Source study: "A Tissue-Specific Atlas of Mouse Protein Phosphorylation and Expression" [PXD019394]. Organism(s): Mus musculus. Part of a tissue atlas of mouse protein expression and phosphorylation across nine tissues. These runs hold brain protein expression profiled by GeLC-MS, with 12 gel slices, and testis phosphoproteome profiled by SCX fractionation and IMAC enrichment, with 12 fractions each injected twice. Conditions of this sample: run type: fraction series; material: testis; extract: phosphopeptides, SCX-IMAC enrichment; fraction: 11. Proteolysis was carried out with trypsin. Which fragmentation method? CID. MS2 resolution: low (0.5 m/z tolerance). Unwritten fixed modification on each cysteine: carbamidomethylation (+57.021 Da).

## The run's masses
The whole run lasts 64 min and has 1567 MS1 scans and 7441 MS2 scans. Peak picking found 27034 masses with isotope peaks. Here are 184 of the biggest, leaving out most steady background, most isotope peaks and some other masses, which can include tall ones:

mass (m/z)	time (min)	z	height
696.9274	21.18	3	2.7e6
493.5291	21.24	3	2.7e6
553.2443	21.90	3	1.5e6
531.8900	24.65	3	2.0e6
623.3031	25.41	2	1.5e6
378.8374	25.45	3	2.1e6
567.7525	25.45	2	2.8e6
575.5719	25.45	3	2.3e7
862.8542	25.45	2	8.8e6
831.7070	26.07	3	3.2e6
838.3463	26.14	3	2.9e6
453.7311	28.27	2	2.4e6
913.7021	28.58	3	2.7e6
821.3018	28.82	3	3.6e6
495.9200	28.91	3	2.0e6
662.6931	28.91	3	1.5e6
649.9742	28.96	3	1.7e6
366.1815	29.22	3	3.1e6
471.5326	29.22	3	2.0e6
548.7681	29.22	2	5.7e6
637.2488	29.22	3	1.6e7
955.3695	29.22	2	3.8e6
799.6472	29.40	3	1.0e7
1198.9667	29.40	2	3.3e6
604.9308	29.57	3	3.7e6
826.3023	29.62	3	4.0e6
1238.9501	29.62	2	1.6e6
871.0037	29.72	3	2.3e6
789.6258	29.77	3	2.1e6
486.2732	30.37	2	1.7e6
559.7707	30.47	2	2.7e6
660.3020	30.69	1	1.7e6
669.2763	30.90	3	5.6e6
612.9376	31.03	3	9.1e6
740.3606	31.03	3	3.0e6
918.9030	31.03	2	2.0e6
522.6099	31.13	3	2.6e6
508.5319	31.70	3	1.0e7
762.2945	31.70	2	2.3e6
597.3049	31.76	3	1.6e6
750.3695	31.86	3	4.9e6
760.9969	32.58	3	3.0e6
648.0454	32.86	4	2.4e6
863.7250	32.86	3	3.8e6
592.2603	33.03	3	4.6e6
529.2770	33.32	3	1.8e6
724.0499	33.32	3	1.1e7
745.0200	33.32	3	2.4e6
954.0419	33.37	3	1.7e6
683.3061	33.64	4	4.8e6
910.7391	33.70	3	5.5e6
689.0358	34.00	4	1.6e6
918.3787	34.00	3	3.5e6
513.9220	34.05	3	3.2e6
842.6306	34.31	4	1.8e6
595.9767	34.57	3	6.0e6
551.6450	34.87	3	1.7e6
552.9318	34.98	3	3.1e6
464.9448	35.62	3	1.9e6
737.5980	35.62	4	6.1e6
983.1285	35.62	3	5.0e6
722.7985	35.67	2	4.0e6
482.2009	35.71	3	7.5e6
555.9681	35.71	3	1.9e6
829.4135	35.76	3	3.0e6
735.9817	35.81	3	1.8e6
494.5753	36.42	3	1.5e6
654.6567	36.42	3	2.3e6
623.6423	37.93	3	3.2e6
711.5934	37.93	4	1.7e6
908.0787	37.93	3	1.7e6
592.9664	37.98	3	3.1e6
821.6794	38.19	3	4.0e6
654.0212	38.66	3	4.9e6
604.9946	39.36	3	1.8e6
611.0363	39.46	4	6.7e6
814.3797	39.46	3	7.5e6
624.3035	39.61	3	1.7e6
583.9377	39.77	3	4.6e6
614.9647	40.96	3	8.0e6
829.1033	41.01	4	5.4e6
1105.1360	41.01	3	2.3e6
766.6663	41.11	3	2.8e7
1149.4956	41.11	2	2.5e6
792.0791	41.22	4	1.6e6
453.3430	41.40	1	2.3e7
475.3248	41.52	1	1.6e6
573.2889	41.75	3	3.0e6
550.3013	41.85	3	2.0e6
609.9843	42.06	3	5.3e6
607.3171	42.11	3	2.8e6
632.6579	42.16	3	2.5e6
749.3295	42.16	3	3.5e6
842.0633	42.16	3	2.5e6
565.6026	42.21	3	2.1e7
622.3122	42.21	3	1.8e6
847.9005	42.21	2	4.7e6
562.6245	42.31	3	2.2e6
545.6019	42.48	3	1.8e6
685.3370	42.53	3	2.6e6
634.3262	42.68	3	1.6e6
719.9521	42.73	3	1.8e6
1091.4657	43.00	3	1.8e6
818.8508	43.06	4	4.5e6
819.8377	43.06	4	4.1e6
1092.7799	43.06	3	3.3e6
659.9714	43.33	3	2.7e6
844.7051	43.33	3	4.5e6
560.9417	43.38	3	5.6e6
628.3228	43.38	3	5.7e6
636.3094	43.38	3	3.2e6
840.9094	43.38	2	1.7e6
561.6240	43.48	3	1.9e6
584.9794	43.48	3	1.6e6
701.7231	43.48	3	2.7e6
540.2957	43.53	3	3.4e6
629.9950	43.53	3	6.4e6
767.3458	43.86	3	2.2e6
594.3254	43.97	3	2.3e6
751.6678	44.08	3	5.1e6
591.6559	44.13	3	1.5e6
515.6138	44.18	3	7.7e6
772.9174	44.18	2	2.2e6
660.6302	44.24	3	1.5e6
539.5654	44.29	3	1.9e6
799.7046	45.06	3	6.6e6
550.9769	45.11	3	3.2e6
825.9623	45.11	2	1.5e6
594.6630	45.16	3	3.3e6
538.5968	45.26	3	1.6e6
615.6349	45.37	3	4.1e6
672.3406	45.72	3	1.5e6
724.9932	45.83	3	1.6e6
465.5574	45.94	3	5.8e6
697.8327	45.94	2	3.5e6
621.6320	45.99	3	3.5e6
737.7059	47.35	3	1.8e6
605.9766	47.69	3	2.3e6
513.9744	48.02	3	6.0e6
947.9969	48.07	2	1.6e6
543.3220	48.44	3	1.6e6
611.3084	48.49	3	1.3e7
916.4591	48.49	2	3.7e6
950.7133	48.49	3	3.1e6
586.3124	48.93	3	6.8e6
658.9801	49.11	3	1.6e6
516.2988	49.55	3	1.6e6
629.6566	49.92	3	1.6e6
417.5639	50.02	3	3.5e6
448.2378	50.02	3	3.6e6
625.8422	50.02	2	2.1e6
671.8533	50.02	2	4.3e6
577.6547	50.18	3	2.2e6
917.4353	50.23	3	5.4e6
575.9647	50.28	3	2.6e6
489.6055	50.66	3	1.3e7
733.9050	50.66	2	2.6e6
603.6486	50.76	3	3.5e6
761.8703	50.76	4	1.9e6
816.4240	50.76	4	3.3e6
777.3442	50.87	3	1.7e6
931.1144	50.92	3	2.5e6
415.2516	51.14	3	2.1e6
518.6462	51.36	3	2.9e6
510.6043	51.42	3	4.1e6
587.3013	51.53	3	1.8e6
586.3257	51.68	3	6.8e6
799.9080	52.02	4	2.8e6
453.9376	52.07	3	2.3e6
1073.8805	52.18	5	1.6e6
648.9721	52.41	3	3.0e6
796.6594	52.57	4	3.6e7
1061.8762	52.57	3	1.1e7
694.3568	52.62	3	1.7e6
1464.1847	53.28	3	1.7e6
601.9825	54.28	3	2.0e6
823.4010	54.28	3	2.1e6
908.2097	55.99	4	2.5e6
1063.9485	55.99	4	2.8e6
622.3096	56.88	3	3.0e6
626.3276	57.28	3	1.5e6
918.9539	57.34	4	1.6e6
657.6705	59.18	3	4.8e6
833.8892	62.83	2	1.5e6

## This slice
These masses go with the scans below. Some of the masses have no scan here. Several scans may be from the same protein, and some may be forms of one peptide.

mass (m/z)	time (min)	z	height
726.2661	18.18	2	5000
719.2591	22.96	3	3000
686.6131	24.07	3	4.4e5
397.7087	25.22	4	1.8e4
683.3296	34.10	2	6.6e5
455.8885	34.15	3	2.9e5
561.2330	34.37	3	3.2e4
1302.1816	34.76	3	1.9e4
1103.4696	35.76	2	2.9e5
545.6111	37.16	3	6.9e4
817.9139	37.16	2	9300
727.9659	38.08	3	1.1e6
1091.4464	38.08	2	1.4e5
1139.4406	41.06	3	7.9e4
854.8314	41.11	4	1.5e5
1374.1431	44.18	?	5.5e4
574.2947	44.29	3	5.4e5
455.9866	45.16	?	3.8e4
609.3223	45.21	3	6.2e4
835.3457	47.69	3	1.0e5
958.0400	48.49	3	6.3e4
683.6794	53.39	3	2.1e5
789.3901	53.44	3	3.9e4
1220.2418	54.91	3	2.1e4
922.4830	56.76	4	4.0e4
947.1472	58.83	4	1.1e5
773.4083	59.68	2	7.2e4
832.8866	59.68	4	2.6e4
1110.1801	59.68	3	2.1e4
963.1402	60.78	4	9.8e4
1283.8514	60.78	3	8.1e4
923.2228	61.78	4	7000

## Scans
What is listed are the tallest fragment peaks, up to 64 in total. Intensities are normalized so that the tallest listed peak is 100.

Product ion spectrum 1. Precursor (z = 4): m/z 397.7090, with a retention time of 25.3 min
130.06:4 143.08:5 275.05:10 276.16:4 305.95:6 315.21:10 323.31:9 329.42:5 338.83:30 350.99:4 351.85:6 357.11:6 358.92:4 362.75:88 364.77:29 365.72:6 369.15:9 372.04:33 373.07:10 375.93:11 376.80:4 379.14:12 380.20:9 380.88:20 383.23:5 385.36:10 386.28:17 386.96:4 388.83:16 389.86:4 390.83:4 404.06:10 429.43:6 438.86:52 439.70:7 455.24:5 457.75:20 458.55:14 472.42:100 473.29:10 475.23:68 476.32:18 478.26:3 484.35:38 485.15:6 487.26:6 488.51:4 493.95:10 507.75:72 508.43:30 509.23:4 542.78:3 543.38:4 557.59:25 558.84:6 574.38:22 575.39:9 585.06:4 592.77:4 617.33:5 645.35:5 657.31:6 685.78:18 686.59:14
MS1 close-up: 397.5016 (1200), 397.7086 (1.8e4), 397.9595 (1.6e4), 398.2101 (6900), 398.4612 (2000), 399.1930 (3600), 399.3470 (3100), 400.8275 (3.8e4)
Assignment: HHFRVEHAVAEGAK, probability 99%
From: Serine/threonine-protein kinase N1 (Pkn1, P70268)
Marked peaks:
475.23	y5
574.38	y6 +V
645.35	y7 +A
323.31	y7 2+
484.35	y13 3+
472.42	b7 2+
507.75	b8 2+ +A
557.59	b9 2+ +V
372.04	b9 3+
592.77	b10 2+ +A
685.78	b12 2+ +EG
457.75	b12 3+
386.28	y4-H2O
275.05	b2 or y3
438.86	y12 3+ or b11 3+
476.32	y5 13C
575.39	y6 13C

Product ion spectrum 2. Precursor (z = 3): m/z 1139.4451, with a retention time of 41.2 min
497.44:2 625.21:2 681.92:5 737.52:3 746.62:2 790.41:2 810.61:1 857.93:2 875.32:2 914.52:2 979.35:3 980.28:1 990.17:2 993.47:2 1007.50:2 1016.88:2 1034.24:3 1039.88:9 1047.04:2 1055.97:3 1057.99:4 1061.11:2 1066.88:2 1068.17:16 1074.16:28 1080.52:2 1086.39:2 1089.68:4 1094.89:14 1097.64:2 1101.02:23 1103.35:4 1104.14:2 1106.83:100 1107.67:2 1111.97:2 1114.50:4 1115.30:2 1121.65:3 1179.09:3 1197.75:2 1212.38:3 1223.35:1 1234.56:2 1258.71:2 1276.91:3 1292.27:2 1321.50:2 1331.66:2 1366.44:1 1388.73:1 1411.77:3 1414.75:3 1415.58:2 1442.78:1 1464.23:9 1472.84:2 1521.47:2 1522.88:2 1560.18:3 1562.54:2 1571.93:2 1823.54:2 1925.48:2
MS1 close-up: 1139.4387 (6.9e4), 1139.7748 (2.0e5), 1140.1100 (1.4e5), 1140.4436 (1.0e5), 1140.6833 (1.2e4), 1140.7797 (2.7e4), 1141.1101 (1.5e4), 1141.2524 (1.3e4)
Assignment: AESSDS[Phospho]GAES[Phospho]EEEEAQEELKGAEQSGSDDKK, probability 85%
From: Acyl-CoA-binding domain-containing protein 5 (Acbd5, Q5XG73)
Marked peaks:
1121.65	y11
681.92	y13 2+ +LK
746.62	y14 2+ +E
1039.88	y19 2+
1464.23	y26 2+
1521.47	y27 2+ +D
1212.38	b22 2+
1276.91	b23 2+ +E
1571.93	b29 2+
1103.35	y11-H2O
1094.89	y20-H2O 2+
1472.84	y27-H3PO4 2+
1522.88	b29-H3PO4 2+
1106.83	precursor-H3PO4 3+

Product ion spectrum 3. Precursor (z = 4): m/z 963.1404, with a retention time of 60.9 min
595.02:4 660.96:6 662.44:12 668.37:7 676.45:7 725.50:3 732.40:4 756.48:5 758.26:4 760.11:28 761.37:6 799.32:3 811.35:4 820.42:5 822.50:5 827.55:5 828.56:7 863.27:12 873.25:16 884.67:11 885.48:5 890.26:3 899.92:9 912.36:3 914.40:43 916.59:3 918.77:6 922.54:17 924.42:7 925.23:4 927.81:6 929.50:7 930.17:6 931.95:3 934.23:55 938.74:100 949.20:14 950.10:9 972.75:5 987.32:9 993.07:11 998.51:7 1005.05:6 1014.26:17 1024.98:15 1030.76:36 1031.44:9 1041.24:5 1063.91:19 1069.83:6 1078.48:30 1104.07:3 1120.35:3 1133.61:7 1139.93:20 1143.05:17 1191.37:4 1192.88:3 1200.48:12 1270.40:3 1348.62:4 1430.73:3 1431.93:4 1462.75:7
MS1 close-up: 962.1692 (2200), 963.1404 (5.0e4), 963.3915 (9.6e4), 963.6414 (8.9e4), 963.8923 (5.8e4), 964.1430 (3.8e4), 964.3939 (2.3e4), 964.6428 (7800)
Assignment: NHT[Phospho]PMVINS[Phospho]DT[Phospho]DEEEEEEEEEVSAALTLAHLK, probability 80%
From: a variant or close relative of Mediator of DNA damage checkpoint protein 1 (Mdc1, Q5PSV9), if the peptide is right
Marked peaks:
884.67	y16 2+
1014.26	y18 2+ +EE
1078.48	y19 2+ +E
1143.05	y20 2+ +E
1200.48	y21 2+ +D
1348.62	y23 2+ +DT[Phospho]
1431.93	y24 2+ +S[Phospho]
993.07	y25 3+ +N
1030.76	y26 3+ +I
1063.91	y27 3+ +V
1139.93	y29 3+ +PM
760.11	b6
873.25	b7 +I
987.32	b8 +N
1041.24	b16 2+
922.54	y24-H3PO4 3+
863.27	b14-H3PO4 2+
927.81	b15-H3PO4 2+
949.20	y17 2+ or y24-H2O 3+
938.74	precursor-H3PO4 4+

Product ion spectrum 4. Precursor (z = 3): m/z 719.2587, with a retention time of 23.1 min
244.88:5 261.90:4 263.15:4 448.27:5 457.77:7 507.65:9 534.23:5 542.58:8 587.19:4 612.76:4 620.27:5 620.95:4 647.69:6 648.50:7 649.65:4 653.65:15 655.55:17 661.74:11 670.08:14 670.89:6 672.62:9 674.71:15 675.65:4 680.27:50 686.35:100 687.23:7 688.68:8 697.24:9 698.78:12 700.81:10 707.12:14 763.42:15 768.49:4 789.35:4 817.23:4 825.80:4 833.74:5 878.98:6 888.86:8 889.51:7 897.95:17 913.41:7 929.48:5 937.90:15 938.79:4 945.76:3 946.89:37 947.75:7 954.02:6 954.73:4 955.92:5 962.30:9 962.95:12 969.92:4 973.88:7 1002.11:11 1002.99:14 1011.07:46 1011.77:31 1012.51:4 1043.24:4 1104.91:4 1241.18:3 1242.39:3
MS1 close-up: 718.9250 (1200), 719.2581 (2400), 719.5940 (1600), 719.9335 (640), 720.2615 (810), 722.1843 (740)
Assignment: KPAQETEETS[Phospho]SQES[Phospho]AEED as its M+1 isotope, probability 60%; alternatively KPAQETEETSS[Phospho]QES[Phospho]AEED as its M+1 isotope, probability 25%; alternatively KPAQETEET[Phospho]SSQES[Phospho]AEED as its M+1 isotope, probability 5%
From: High mobility group protein HMGI-C (Hmga2, P52927)
Marked peaks, taking the likeliest candidate:
263.15	y2 +ED
655.55	b6
913.41	b8 +EE
507.65	b9 2+ +T
698.78	b12 2+ +S[Phospho]SQ
763.42	b13 2+ +E
946.89	b16 2+ +S[Phospho]AE
1011.07	b17 2+ +E
789.35	y7-H3PO4
1043.24	y9-H3PO4
542.58	b10-H3PO4 2+
897.95	b16-H3PO4 2+
937.90	b16-H2O 2+
962.30	b17-H3PO4 2+
686.35	precursor-H3PO4 3+

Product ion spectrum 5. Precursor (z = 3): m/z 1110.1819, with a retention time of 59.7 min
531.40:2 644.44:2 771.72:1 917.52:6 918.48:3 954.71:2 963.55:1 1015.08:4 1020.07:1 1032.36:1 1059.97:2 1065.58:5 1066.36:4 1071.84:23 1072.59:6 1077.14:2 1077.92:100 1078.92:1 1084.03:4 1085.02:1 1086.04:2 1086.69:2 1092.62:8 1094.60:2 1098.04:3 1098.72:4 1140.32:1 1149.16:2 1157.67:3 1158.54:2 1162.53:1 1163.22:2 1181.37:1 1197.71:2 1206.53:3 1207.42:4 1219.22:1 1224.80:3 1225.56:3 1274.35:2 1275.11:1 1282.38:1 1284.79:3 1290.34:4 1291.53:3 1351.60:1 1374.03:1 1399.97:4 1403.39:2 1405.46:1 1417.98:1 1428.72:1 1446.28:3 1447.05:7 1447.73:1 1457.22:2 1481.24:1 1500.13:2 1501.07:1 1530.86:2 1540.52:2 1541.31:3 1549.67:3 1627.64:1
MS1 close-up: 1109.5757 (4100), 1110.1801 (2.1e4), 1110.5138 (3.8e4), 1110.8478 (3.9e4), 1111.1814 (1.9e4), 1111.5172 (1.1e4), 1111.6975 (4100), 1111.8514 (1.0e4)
Assignment: RNS[Phospho]GSSLVSSSSASSNLSHLEEDSWILWGR, probability 45%; alternatively RNSGS[Phospho]SLVSSSSASSNLSHLEEDSWILWGR, probability 25%; alternatively RNSGSS[Phospho]LVSSSSASSNLSHLEEDSWILWGR, probability 15%
From: Ecotropic viral integration site 5 protein (Evi5, P97366)
Marked peaks, taking the likeliest candidate:
531.40	y4
917.52	y7 +SWI
1015.08	y17 2+
1224.80	y22 2+
1446.28	y27 2+
1206.53	b23 2+
1157.67	b23-H3PO4 2+
1077.92	precursor-H3PO4 3+
918.48	y7 13C

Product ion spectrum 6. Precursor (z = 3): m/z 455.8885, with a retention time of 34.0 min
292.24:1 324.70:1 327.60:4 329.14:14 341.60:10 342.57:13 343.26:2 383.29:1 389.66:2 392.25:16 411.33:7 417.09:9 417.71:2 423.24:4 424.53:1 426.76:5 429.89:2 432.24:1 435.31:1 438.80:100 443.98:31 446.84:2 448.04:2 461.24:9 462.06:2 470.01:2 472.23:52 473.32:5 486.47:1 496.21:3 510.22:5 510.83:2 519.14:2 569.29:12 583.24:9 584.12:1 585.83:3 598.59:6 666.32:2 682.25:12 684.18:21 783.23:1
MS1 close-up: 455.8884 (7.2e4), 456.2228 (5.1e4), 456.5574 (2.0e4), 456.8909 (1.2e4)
Assignment: RISDPLTSS[Phospho]PGR, probability 85%; alternatively RISDPLTS[Phospho]SPGR, probability 10%
From: DNA replication licensing factor MCM2 (Mcm2, P97310)
Marked peaks, taking the likeliest candidate:
329.14	y3 +PGR
496.21	y4 +S[Phospho]
583.24	y5 +S
684.18	y6 +T
342.57	y6 2+
472.23	b4
569.29	b5 +P
682.25	b6 +L
341.60	b6 2+
392.25	b7 2+ +T
666.32	y6-H2O
438.80	y8-H2O 2+
426.76	b8-H2O 2+
510.22	b9-H2O 2+
473.32	b4 13C
584.12	y5 13C

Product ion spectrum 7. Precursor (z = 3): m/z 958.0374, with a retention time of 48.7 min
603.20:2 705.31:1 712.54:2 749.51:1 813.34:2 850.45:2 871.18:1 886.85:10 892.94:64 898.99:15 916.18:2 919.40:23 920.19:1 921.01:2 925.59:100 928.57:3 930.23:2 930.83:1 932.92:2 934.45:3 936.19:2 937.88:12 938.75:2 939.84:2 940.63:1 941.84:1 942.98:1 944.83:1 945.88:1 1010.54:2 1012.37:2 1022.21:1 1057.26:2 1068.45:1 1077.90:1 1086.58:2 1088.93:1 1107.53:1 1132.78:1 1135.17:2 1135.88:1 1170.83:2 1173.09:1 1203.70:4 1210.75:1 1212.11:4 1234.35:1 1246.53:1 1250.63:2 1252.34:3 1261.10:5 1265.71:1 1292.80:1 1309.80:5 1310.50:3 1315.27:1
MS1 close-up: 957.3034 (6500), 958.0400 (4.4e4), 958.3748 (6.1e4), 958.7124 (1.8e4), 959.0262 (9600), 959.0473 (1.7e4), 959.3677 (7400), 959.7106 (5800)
Assignment: none found

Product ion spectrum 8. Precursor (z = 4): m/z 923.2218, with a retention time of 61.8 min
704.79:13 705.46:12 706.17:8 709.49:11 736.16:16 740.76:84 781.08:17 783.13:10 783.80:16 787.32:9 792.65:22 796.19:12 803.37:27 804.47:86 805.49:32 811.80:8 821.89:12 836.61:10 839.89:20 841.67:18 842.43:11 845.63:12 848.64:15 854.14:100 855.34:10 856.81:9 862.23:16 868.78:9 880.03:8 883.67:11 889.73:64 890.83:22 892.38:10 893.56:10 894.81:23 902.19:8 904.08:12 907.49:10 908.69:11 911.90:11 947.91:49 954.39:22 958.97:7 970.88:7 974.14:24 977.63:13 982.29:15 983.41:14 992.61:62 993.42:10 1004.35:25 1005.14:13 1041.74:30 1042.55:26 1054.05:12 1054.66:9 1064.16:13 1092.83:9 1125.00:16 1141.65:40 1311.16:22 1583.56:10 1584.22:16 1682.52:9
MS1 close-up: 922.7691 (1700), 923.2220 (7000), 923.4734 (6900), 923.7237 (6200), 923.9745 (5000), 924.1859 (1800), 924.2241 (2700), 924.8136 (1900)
Assignment: [Gln->pyro-Glu]-QDYIDYSDSGKNTLVTEAVQAPQLAAEAVNVIKR, probability 90%
From: H/ACA ribonucleoprotein complex subunit DKC1 (Dkc1, Q9ESX5)
Marked peaks:
804.47	y15 2+
854.14	y16 2+ +V
889.73	y17 2+ +A
954.39	y18 2+ +E
1054.05	y20 2+ +VT
970.88	y28 3+
1583.56	b14
792.65	b14 2+
892.38	b16 2+ +VT
992.61	b18 2+ +EA
1041.74	b19 2+ +V
1141.65	b21 2+ +QA
947.91	b17-H2O 2+
740.76	y21 3+ or y14 2+

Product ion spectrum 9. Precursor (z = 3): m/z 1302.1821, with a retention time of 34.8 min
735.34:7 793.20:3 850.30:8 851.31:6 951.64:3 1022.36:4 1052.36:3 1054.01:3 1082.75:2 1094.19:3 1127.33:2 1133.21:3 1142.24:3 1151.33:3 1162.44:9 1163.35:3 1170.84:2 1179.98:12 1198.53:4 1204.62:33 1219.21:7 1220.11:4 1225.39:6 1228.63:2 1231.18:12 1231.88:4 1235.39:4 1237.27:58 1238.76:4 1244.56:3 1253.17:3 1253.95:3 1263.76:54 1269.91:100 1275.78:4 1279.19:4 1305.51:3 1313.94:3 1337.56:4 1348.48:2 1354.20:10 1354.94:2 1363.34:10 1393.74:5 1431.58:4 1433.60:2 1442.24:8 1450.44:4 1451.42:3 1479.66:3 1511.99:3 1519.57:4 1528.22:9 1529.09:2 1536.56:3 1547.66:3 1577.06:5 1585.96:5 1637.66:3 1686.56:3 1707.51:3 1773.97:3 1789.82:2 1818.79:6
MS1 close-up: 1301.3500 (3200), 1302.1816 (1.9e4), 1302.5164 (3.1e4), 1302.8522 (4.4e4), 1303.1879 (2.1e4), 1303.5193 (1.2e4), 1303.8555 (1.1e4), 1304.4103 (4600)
Assignment: RLS[Phospho]ESSALKQPAT[Phospho]PTAAESS[Phospho]EGEGEEGDDGGETESR, probability 10%; alternatively RLS[Phospho]ESSALKQPAT[Phospho]PTAAES[Phospho]SEGEGEEGDDGGETESR, probability 10%; alternatively RLSES[Phospho]SALKQPAT[Phospho]PTAAESS[Phospho]EGEGEEGDDGGETESR, probability 10%; alternatively RLSES[Phospho]SALKQPAT[Phospho]PTAAES[Phospho]SEGEGEEGDDGGETESR, probability 10%
From: ATPase WRNIP1 (Wrnip1, Q91XU0), if the peptide is right
Marked peaks, taking the likeliest candidate:
735.34	y7
850.30	y8 +D
1022.36	y10 +GD
1151.33	y11 +E
1337.56	y13 +GE
1054.01	y20 2+
1279.19	y24 2+
1363.34	y26 2+ +PA
1547.66	y29 2+ +LKQ
1348.48	b12
1528.22	b28 2+
1313.94	y26-H3PO4 2+
1354.20	y26-H2O 2+
1162.44	b10-H2O
1431.58	b13-H3PO4
1263.76	b24-H3PO4 2+
1536.56	b29-H3PO4 2+
1269.91	precursor-H3PO4 3+
851.31	y8 13C
1163.35	b10-H2O 13C

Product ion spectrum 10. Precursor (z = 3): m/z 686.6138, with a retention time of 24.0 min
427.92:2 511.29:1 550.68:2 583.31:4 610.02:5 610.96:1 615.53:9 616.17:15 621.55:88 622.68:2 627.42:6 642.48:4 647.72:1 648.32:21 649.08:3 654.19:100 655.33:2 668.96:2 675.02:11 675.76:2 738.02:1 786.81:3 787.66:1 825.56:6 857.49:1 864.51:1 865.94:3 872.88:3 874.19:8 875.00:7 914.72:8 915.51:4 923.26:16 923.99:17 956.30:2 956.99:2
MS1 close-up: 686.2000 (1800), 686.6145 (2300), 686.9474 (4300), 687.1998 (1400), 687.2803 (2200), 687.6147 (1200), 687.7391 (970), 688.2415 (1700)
Assignment: LVTGDRNNS[Phospho]S[Phospho]CRNYNK, probability 65%; alternatively LVTGDRNNS[Phospho]SCRNY[Phospho]NK, probability 20%; alternatively LVTGDRNNSS[Phospho]CRNY[Phospho]NK, probability 5%
From: Gap junction alpha-1 protein (Gja1, P23242)
Marked peaks, taking the likeliest candidate:
427.92	y6 2+
786.81	y11 2+
872.88	y13 2+ +GD
616.17	y14 3+ +T
642.48	b6
914.72	y14-H2O 2+ or y14-NH3 2+
923.26	y14 2+ or y7-H3PO4
654.19	precursor-H3PO4 3+

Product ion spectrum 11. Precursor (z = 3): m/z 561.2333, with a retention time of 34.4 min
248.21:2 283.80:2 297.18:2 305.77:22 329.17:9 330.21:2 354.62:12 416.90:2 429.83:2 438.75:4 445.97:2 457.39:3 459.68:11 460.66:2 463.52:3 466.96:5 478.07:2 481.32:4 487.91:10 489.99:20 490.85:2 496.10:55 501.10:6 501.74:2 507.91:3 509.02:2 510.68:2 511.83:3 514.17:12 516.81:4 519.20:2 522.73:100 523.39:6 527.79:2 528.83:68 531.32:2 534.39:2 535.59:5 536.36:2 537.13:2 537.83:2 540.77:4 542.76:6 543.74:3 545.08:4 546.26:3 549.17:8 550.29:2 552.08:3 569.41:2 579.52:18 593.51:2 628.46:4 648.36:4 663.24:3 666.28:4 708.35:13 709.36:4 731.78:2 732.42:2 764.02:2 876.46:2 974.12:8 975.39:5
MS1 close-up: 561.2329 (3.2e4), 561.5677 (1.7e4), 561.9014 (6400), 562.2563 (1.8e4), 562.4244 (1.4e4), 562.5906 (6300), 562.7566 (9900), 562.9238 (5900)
Assignment: RRIS[Phospho]DPLTS[Phospho]S[Phospho]PGR, probability 45%; alternatively RRIS[Phospho]DPLT[Phospho]SS[Phospho]PGR, probability 35%; alternatively RRIS[Phospho]DPLT[Phospho]S[Phospho]SPGR, probability 10%
From: DNA replication licensing factor MCM2 (Mcm2, P97310)
Marked peaks, taking the likeliest candidate:
329.17	y3 +PGR
496.10	y4 +S[Phospho]
663.24	y5 +S[Phospho]
974.12	y8 +PLT
487.91	y8 2+
708.35	b5
459.68	b7 2+ +PL
666.28	y6-H3PO4
438.75	y8-H3PO4 2+
579.52	y10-H3PO4 2+
248.21	b4-H3PO4 2+
305.77	b5-H3PO4 2+
628.46	b10-H3PO4 2+
354.62	b5 2+ or b6-H3PO4 2+
528.83	precursor-H3PO4 3+
709.36	b5 13C

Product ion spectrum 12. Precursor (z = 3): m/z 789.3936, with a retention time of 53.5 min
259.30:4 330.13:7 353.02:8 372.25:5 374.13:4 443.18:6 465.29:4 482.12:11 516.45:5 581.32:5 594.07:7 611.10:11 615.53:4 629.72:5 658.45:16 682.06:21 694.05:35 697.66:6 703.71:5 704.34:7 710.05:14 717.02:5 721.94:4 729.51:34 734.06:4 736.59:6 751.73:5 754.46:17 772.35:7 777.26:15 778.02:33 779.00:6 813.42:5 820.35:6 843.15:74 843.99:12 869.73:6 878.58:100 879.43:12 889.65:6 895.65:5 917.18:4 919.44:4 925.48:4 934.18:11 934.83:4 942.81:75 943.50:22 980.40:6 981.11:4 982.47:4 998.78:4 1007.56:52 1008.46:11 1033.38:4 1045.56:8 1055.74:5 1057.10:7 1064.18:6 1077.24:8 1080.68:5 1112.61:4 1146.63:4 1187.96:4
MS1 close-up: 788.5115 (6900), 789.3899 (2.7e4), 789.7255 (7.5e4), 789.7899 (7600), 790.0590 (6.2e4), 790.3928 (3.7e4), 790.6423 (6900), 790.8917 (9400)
Assignment: [Gln->pyro-Glu]-QQLEEALNAAQEEEGNLAAAKR, probability 99%
From: Cingulin (Cgn, P59242)
Marked peaks:
374.13	y3 +AKR
658.45	y12 2+
694.05	y13 2+ +A
729.51	y14 2+ +A
843.15	y16 2+ +LN
878.58	y17 2+ +A
942.81	y18 2+ +E
1007.56	y19 2+ +E
1064.18	y20 2+ +L
353.02	b3 +[Gln->pyro-Glu]-QQL
482.12	b4 +E
611.10	b5 +E
682.06	b6 +A
980.40	b9 +LNA
1033.38	b10-H2O
710.05	b13-H2O 2+ or y20 3+
777.26	b7-H2O or y15-H2O 2+
934.18	y18-H2O 2+ or y18-NH3 2+

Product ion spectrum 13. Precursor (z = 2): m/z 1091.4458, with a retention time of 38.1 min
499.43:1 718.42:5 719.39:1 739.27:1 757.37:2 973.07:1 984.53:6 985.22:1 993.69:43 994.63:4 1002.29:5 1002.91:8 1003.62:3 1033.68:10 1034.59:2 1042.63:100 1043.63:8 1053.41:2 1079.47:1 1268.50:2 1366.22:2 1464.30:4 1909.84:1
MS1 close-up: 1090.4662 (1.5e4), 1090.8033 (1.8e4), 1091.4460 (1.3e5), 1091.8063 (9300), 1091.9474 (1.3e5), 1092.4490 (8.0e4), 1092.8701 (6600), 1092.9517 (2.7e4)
Assignment: RGLLYDS[Phospho]S[Phospho]EEDEERPAR, probability 85%
From: DNA replication licensing factor MCM2 (Mcm2, P97310)
Marked peaks:
499.43	y4
757.37	y6 +EE
1464.30	y11
718.42	b6
984.53	y8-NH3
1909.84	b16-H3PO4
1042.63	precursor-H3PO4 2+
719.39	b6 13C

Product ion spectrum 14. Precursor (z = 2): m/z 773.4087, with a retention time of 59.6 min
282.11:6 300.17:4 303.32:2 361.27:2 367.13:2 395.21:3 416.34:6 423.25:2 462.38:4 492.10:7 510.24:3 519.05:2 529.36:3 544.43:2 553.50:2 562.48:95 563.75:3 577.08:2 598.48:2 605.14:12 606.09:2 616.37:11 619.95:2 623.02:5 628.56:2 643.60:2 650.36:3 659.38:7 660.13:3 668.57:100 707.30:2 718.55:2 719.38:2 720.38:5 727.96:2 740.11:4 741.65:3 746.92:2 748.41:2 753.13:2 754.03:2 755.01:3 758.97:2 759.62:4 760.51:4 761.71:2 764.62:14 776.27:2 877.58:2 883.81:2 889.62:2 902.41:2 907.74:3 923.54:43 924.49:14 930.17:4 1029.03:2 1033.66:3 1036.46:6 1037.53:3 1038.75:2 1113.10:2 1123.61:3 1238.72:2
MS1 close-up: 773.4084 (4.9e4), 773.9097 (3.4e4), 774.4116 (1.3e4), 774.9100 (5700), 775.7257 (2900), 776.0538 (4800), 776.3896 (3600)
Assignment: [Gln->pyro-Glu]-QVPDSLFCSLLKR, probability 99%
From: Tudor domain-containing protein 6 (Tdrd6, P61407)
Marked peaks:
416.34	y3 +LKR
529.36	y4 +L
616.37	y5 +S
776.27	y6 +C
923.54	y7 +F
462.38	y7 2+
1036.46	y8 +L
1123.61	y9 +S
562.48	y9 2+
668.57	y11 2+ +PD
510.24	b5
492.10	b5-H2O
605.14	b6-H2O
395.21	a4
764.62	precursor-H2O 2+
606.09	b6-H2O 13C
924.49	y7 13C
1037.53	y8 13C

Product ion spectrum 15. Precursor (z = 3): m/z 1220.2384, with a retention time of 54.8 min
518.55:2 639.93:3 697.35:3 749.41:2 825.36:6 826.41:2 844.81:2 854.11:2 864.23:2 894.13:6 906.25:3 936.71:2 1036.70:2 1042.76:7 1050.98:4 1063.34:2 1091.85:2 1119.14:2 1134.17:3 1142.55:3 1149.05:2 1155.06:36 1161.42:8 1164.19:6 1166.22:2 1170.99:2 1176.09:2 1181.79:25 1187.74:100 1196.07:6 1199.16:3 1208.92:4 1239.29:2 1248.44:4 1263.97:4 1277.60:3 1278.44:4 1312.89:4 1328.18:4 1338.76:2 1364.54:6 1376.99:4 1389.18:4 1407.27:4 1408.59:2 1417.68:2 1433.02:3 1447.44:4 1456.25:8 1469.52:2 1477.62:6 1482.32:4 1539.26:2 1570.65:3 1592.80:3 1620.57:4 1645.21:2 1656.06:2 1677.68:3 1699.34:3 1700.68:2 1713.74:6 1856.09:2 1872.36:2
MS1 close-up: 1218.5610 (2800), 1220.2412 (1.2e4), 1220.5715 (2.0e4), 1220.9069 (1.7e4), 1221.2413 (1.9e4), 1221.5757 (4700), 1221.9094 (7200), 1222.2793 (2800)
Assignment: SREPQVKPQLDLS[Phospho]IDS[Phospho]LDLSLEEGTPCSVASK, probability 98%
From: Nuclear mitotic apparatus protein 1 (Numa1, E9Q7G0)
Marked peaks:
906.25	y9
1277.60	y12 +LEE
1364.54	y13 +S
1477.62	y14 +L
1592.80	y15 +D
1050.98	y19 2+
1417.68	y25 2+
697.35	b6
825.36	b7 +K
1278.44	b11
1376.99	b23 2+
1677.68	b29 2+
1181.79	y21-H2O 2+
1199.16	b21-H3PO4 2+
1328.18	b23-H3PO4 2+
1407.27	b25-H3PO4 2+
1187.74	precursor-H3PO4 3+
826.41	b7 13C

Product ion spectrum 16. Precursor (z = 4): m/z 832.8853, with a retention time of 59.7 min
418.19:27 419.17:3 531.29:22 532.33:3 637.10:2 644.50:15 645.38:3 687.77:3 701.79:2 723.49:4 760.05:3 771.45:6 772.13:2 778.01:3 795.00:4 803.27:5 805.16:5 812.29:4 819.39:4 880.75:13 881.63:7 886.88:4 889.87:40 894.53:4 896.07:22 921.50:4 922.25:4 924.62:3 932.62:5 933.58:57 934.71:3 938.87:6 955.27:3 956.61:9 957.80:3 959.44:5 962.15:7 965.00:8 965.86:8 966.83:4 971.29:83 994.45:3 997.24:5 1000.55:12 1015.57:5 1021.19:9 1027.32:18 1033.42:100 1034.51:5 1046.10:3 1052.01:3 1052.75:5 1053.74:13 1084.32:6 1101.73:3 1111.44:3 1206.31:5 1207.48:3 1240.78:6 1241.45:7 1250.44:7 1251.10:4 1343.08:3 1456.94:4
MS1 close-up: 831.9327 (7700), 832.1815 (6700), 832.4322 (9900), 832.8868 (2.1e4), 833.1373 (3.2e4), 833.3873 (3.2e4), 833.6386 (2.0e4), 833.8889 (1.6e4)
Assignment: RNSGSS[Phospho]LVSSSSASSNLSHLEEDSWILWGR, probability 10%; alternatively RNSGS[Phospho]SLVSSSSASSNLSHLEEDSWILWGR, probability 10%; alternatively RNS[Phospho]GSSLVSSSSASSNLSHLEEDSWILWGR, probability 10%; alternatively RNSGSSLVSSSS[Phospho]ASSNLSHLEEDSWILWGR, probability 10%
From: Ecotropic viral integration site 5 protein (Evi5, P97366), if the peptide is right
Marked peaks, taking the likeliest candidate:
418.19	y3 +WGR
531.29	y4 +L
644.50	y5 +I
795.00	b16 2+
1343.08	b25 2+
896.07	b25 3+
933.58	b26 3+ +I
1033.42	b28 3+ +LW
889.87	b25-H2O 3+
1000.55	b28-H3PO4 3+
1027.32	b28-H2O 3+ or a10
419.17	y3 13C
532.33	y4 13C

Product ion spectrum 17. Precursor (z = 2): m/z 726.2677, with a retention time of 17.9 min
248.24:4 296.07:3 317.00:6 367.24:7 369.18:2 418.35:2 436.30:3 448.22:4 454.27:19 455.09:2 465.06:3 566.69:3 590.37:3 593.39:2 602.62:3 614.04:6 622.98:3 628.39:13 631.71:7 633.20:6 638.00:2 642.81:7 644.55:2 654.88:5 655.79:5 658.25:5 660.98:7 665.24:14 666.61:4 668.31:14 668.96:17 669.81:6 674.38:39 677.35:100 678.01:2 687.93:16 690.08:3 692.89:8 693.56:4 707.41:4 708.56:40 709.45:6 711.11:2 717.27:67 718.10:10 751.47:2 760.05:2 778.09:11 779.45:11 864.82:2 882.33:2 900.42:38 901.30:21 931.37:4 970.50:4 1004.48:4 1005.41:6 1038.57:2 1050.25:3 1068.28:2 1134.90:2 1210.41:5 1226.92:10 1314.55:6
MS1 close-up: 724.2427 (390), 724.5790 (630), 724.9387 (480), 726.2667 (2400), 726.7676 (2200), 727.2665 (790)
Assignment: HSCS[Phospho]PEPEEGSR, probability 90%; alternatively HS[Phospho]CSPEPEEGSR, probability 10%
From: Cullin-9 (Cul9, Q80TT8)
Marked peaks, taking the likeliest candidate:
448.22	y4
674.38	y6 +PE
900.42	y8 +PE
1314.55	y11 +SCS[Phospho]
778.09	b6
1004.48	b8 +PE
882.33	y8-H2O
1210.41	y10-NH3
367.24	b3-H2O
454.27	b4-H3PO4
590.37	b11-H3PO4 2+
677.35	precursor-H3PO4 2+
717.27	precursor-H2O 2+
455.09	b4-H3PO4 13C
901.30	y8 13C

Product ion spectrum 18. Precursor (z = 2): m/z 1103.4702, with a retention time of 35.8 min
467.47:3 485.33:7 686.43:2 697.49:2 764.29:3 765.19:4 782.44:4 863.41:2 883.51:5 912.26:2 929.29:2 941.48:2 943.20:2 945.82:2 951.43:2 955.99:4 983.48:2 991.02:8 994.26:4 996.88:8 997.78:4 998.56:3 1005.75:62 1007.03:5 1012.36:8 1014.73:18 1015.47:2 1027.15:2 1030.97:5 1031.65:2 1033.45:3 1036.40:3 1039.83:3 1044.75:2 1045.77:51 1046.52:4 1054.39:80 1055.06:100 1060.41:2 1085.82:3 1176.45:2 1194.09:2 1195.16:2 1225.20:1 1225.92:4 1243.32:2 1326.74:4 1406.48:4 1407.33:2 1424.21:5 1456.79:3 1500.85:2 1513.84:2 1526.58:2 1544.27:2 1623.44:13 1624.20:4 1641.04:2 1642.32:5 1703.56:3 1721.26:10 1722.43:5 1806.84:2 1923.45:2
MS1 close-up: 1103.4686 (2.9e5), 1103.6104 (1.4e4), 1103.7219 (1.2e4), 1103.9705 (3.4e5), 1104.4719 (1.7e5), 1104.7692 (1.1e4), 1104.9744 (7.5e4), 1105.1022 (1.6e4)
Assignment: KRDS[Phospho]ES[Phospho]ESDETPTVPQLK, probability 40%; alternatively KRDS[Phospho]ESES[Phospho]DETPTVPQLK, probability 25%; alternatively KRDSES[Phospho]ES[Phospho]DETPTVPQLK, probability 20%
From: H/ACA ribonucleoprotein complex subunit DKC1 (Dkc1, Q9ESX5)
Marked peaks, taking the likeliest candidate:
485.33	y4
782.44	y7 +PTV
883.51	y8 +T
1012.36	y9 +E
1194.09	b9
1424.21	b11 +ET
1721.26	b14 +PTV
764.29	y7-H2O
912.26	y16-H3PO4 2+
765.19	b6-H3PO4
1225.20	b10-H3PO4
1406.48	b11-H2O
1623.44	b14-H3PO4
1703.56	b14-H2O
1054.39	precursor-H3PO4 2+
1195.16	b9 13C
1722.43	b14 13C

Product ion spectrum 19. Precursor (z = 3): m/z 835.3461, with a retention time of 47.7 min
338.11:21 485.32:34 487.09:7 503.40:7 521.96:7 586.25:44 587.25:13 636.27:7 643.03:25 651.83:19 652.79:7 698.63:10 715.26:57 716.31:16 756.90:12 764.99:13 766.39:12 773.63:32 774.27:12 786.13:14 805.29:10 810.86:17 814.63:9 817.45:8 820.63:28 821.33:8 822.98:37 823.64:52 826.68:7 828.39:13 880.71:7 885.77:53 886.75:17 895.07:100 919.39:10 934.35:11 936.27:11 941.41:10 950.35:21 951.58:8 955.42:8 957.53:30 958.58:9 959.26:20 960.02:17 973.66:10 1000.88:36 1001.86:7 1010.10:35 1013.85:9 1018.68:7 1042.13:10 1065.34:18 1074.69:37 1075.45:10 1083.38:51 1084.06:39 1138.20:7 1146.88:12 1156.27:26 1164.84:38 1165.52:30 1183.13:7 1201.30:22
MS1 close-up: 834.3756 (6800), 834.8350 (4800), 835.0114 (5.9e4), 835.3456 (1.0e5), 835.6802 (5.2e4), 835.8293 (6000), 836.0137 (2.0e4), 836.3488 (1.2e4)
Assignment: ECDHSQTDSLEDEEIETFYR as its M+1 isotope, probability 90%
Marked peaks:
338.11	y2 +YR
485.32	y3 +F
586.25	y4 +T
715.26	y5 +E
828.39	y6 +I
957.53	y7 +E
1201.30	y9 +DE
823.64	y13 2+
487.09	b8 2+
651.83	b11 2+ +SLE
773.63	b13 2+ +DE
895.07	b15 2+ +EI
959.26	b16 2+ +E
1010.10	b17 2+ +T
1083.38	b18 2+ +F
1164.84	b19 2+ +Y
955.42	b8-H2O
885.77	b15-H2O 2+
950.35	b16-H2O 2+
1000.88	b17-H2O 2+
716.31	y5 13C
958.58	y7 13C

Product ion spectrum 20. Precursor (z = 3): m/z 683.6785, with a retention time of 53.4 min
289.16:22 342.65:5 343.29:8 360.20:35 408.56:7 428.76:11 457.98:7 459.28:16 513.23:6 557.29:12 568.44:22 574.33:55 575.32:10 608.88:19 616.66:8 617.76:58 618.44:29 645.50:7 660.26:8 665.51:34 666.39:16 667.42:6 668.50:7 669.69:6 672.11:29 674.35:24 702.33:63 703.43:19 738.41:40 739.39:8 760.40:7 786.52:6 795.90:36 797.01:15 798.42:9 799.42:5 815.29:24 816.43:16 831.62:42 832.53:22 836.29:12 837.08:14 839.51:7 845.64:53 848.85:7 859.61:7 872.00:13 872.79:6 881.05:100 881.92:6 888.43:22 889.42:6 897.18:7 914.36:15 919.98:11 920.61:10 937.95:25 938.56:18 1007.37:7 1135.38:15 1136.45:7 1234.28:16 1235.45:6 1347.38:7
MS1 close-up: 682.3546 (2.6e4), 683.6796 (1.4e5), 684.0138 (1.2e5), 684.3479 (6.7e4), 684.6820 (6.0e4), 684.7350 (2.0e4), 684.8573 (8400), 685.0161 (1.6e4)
Assignment: DAKLESDTFQVLQDVANR, probability 99%
From: transketolase (Tktl2, A0A0R4J2A3)
Marked peaks:
289.16	y2 +NR
360.20	y3 +A
459.28	y4 +V
574.33	y5 +D
702.33	y6 +Q
815.29	y7 +L
914.36	y8 +V
457.98	y8 2+
557.29	b5
1007.37	b9
1135.38	b10 +Q
568.44	b10 2+
617.76	b11 2+ +V
674.35	b12 2+ +L
738.41	b13 2+ +Q
795.90	b14 2+ +D
845.64	b15 2+ +V
881.05	b16 2+ +A
937.95	b17 2+ +N
798.42	y7-NH3
608.88	b11-H2O 2+
665.51	b12-H2O 2+
872.00	b16-H2O 2+
575.32	y5 13C
799.42	y7-NH3 13C
816.43	y7 13C
1136.45	b10 13C

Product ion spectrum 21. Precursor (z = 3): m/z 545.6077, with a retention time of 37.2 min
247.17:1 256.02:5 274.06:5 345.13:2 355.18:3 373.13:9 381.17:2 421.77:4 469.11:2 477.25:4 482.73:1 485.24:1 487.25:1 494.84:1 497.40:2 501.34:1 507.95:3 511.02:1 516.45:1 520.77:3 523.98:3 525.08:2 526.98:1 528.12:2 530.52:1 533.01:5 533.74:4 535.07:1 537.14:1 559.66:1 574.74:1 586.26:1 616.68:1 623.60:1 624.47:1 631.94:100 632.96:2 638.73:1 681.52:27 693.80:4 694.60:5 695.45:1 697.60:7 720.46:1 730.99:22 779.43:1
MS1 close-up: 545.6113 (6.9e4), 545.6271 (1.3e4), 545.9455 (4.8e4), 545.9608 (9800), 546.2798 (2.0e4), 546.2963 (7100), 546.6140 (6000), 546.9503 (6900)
Assignment: SSVVPVEGCPELPHK, probability 90%
From: Alpha-aminoadipic semialdehyde synthase, mitochondrial (Aass, Q99K67)
Marked peaks:
381.17	y3 +PHK
469.11	y8 2+
533.74	y9 2+ +E
631.94	y11 2+ +PV
681.52	y12 2+ +V
730.99	y13 2+ +V
274.06	b3 +SSV
373.13	b4 +V
477.25	y4-NH3
256.02	b3-H2O
355.18	b4-H2O

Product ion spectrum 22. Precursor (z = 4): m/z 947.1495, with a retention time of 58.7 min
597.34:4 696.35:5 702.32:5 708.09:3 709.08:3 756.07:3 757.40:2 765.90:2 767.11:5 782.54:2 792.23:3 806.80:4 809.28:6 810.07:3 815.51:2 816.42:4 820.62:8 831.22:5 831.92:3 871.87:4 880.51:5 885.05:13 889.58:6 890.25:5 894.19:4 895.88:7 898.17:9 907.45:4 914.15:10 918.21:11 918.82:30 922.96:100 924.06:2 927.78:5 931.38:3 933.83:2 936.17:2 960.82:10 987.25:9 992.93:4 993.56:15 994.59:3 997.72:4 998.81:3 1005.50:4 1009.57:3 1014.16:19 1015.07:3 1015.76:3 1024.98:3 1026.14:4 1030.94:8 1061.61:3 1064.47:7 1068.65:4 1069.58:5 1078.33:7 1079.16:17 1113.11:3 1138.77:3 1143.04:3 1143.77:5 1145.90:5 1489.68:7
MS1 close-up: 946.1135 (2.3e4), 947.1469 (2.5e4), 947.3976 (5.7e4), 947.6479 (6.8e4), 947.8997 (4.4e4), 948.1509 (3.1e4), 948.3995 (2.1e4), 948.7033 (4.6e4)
Assignment: NHTPM[Oxidation]VINS[Phospho]DT[Phospho]DEEEEEEEEEVSAALTLAHLK, probability 65%; alternatively NHT[Phospho]PM[Oxidation]VINS[Phospho]DTDEEEEEEEEEVSAALTLAHLK, probability 15%; alternatively NHT[Phospho]PM[Oxidation]VINSDT[Phospho]DEEEEEEEEEVSAALTLAHLK, probability 5%
From: a variant or close relative of Mediator of DNA damage checkpoint protein 1 (Mdc1, Q5PSV9)
Marked peaks, taking the likeliest candidate:
820.62	y15 2+
885.05	y16 2+ +E
1014.16	y18 2+ +EE
1143.04	y20 2+ +EE
993.56	y25 3+
597.34	b5
696.35	b6 +V
809.28	b7 +I
987.25	y25-H2O 3+
702.32	b12-H3PO4 2+
895.88	b15-H3PO4 2+
960.82	b16-H3PO4 2+ or y25-H3PO4 3+
922.96	precursor-H3PO4 4+

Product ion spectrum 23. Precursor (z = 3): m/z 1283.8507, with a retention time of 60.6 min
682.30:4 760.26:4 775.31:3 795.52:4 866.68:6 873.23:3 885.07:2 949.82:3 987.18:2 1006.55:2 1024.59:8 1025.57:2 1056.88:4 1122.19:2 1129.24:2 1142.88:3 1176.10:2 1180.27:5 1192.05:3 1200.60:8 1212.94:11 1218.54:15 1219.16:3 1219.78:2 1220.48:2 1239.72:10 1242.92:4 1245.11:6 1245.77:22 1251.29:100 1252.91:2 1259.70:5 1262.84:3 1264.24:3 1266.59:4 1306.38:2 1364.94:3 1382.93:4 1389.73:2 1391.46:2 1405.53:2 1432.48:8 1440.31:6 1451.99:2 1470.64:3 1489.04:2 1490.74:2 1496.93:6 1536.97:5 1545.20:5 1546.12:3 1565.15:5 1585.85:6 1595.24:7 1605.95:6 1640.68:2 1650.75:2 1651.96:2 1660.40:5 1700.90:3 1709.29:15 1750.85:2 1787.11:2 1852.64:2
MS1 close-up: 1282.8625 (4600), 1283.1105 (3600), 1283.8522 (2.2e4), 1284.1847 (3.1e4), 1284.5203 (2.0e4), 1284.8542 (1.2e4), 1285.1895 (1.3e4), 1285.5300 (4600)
Assignment: NHT[Phospho]PMVINS[Phospho]DT[Phospho]DEEEEEEEEEVSAALTLAHLK, probability 90%
From: a variant or close relative of Mediator of DNA damage checkpoint protein 1 (Mdc1, Q5PSV9)
Marked peaks:
682.30	y6
795.52	y7 +L
1024.59	y10 +SAA
885.07	y16 2+
1200.60	y21 2+
1489.04	y25 2+
1595.24	y27 2+ +VI
1709.29	y29 2+ +PM
1245.77	y31 3+ +HT[Phospho]
760.26	b6
873.23	b7 +I
1006.55	y10-H2O
1440.31	y25-H3PO4 2+
1496.93	y26-H3PO4 2+
775.31	b7-H3PO4
1056.88	b17-H3PO4 2+
1251.29	precursor-H3PO4 3+
1025.57	y10 13C

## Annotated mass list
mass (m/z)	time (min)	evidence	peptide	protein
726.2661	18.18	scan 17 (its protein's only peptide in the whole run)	HSCS[Phospho]PEPEEGSR (site uncertain)	Cul9 (rests on one peptide)
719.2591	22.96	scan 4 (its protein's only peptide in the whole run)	KPAQETEETS[Phospho]SQES[Phospho]AEED as its M+1 isotope (site uncertain)	Hmga2 (rests on one peptide)
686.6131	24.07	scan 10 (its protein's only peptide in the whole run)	LVTGDRNNS[Phospho]S[Phospho]CRNYNK (site uncertain)	Gja1 (rests on one peptide)
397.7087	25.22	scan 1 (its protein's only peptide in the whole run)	HHFRVEHAVAEGAK	Pkn1 (rests on one peptide)
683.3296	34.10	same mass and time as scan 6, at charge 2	RISDPLTSS[Phospho]PGR (site uncertain)	Mcm2
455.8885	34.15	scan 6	RISDPLTSS[Phospho]PGR (site uncertain)	Mcm2
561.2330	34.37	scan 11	RRIS[Phospho]DPLTS[Phospho]S[Phospho]PGR (site uncertain)	Mcm2
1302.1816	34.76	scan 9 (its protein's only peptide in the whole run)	RLS[Phospho]ESSALKQPAT[Phospho]PTAAESS[Phospho]EGEGEEGDDGGETESR (only a guess)	Wrnip1, if the peptide is right (rests on one peptide)
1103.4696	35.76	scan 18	KRDS[Phospho]ES[Phospho]ESDETPTVPQLK (site uncertain)	Dkc1
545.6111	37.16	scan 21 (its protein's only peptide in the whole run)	SSVVPVEGCPELPHK	Aass (rests on one peptide)
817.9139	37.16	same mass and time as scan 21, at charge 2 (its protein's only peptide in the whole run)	SSVVPVEGCPELPHK	Aass (rests on one peptide)
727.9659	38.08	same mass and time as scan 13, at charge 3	RGLLYDS[Phospho]S[Phospho]EEDEERPAR	Mcm2
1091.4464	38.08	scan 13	RGLLYDS[Phospho]S[Phospho]EEDEERPAR	Mcm2
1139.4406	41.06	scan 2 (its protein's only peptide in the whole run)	AESSDS[Phospho]GAES[Phospho]EEEEAQEELKGAEQSGSDDKK	Acbd5 (rests on one peptide)
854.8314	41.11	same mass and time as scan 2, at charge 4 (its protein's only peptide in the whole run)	AESSDS[Phospho]GAES[Phospho]EEEEAQEELKGAEQSGSDDKK	Acbd5 (rests on one peptide)
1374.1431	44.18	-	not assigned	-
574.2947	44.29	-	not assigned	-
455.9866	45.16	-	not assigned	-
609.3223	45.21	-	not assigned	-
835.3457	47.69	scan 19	ECDHSQTDSLEDEEIETFYR as its M+1 isotope	-
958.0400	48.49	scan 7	not assigned	-
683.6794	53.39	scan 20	DAKLESDTFQVLQDVANR	Tktl2
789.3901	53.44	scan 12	[Gln->pyro-Glu]-QQLEEALNAAQEEEGNLAAAKR	Cgn
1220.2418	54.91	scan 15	SREPQVKPQLDLS[Phospho]IDS[Phospho]LDLSLEEGTPCSVASK	Numa1
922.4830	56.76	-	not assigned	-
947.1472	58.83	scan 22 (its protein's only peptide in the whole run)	NHTPM[Oxidation]VINS[Phospho]DT[Phospho]DEEEEEEEEEVSAALTLAHLK (site uncertain)	a variant or close relative of Mdc1 (rests on one peptide)
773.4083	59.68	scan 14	[Gln->pyro-Glu]-QVPDSLFCSLLKR	Tdrd6
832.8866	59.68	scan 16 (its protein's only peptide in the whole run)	RNSGSS[Phospho]LVSSSSASSNLSHLEEDSWILWGR (only a guess)	Evi5, if the peptide is right (rests on one peptide)
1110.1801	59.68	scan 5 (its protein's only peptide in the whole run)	RNS[Phospho]GSSLVSSSSASSNLSHLEEDSWILWGR (site uncertain)	Evi5 (rests on one peptide)
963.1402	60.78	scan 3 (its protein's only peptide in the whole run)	NHT[Phospho]PMVINS[Phospho]DT[Phospho]DEEEEEEEEEVSAALTLAHLK (uncertain)	a variant or close relative of Mdc1, if the peptide is right (rests on one peptide)
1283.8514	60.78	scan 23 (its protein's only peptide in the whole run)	NHT[Phospho]PMVINS[Phospho]DT[Phospho]DEEEEEEEEEVSAALTLAHLK	a variant or close relative of Mdc1 (rests on one peptide)
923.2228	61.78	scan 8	[Gln->pyro-Glu]-QDYIDYSDSGKNTLVTEAVQAPQLAAEAVNVIKR	Dkc1

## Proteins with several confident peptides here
- Scans 6, 11 and 13: 3 peptides of DNA replication licensing factor MCM2 (Mcm2, P97310). These scans cover residues 18-30 and 133-149 of its 904 residues.
- Scans 8 and 18: 2 peptides of H/ACA ribonucleoprotein complex subunit DKC1 (Dkc1, Q9ESX5). These scans cover residues 414-465 of its 509 residues.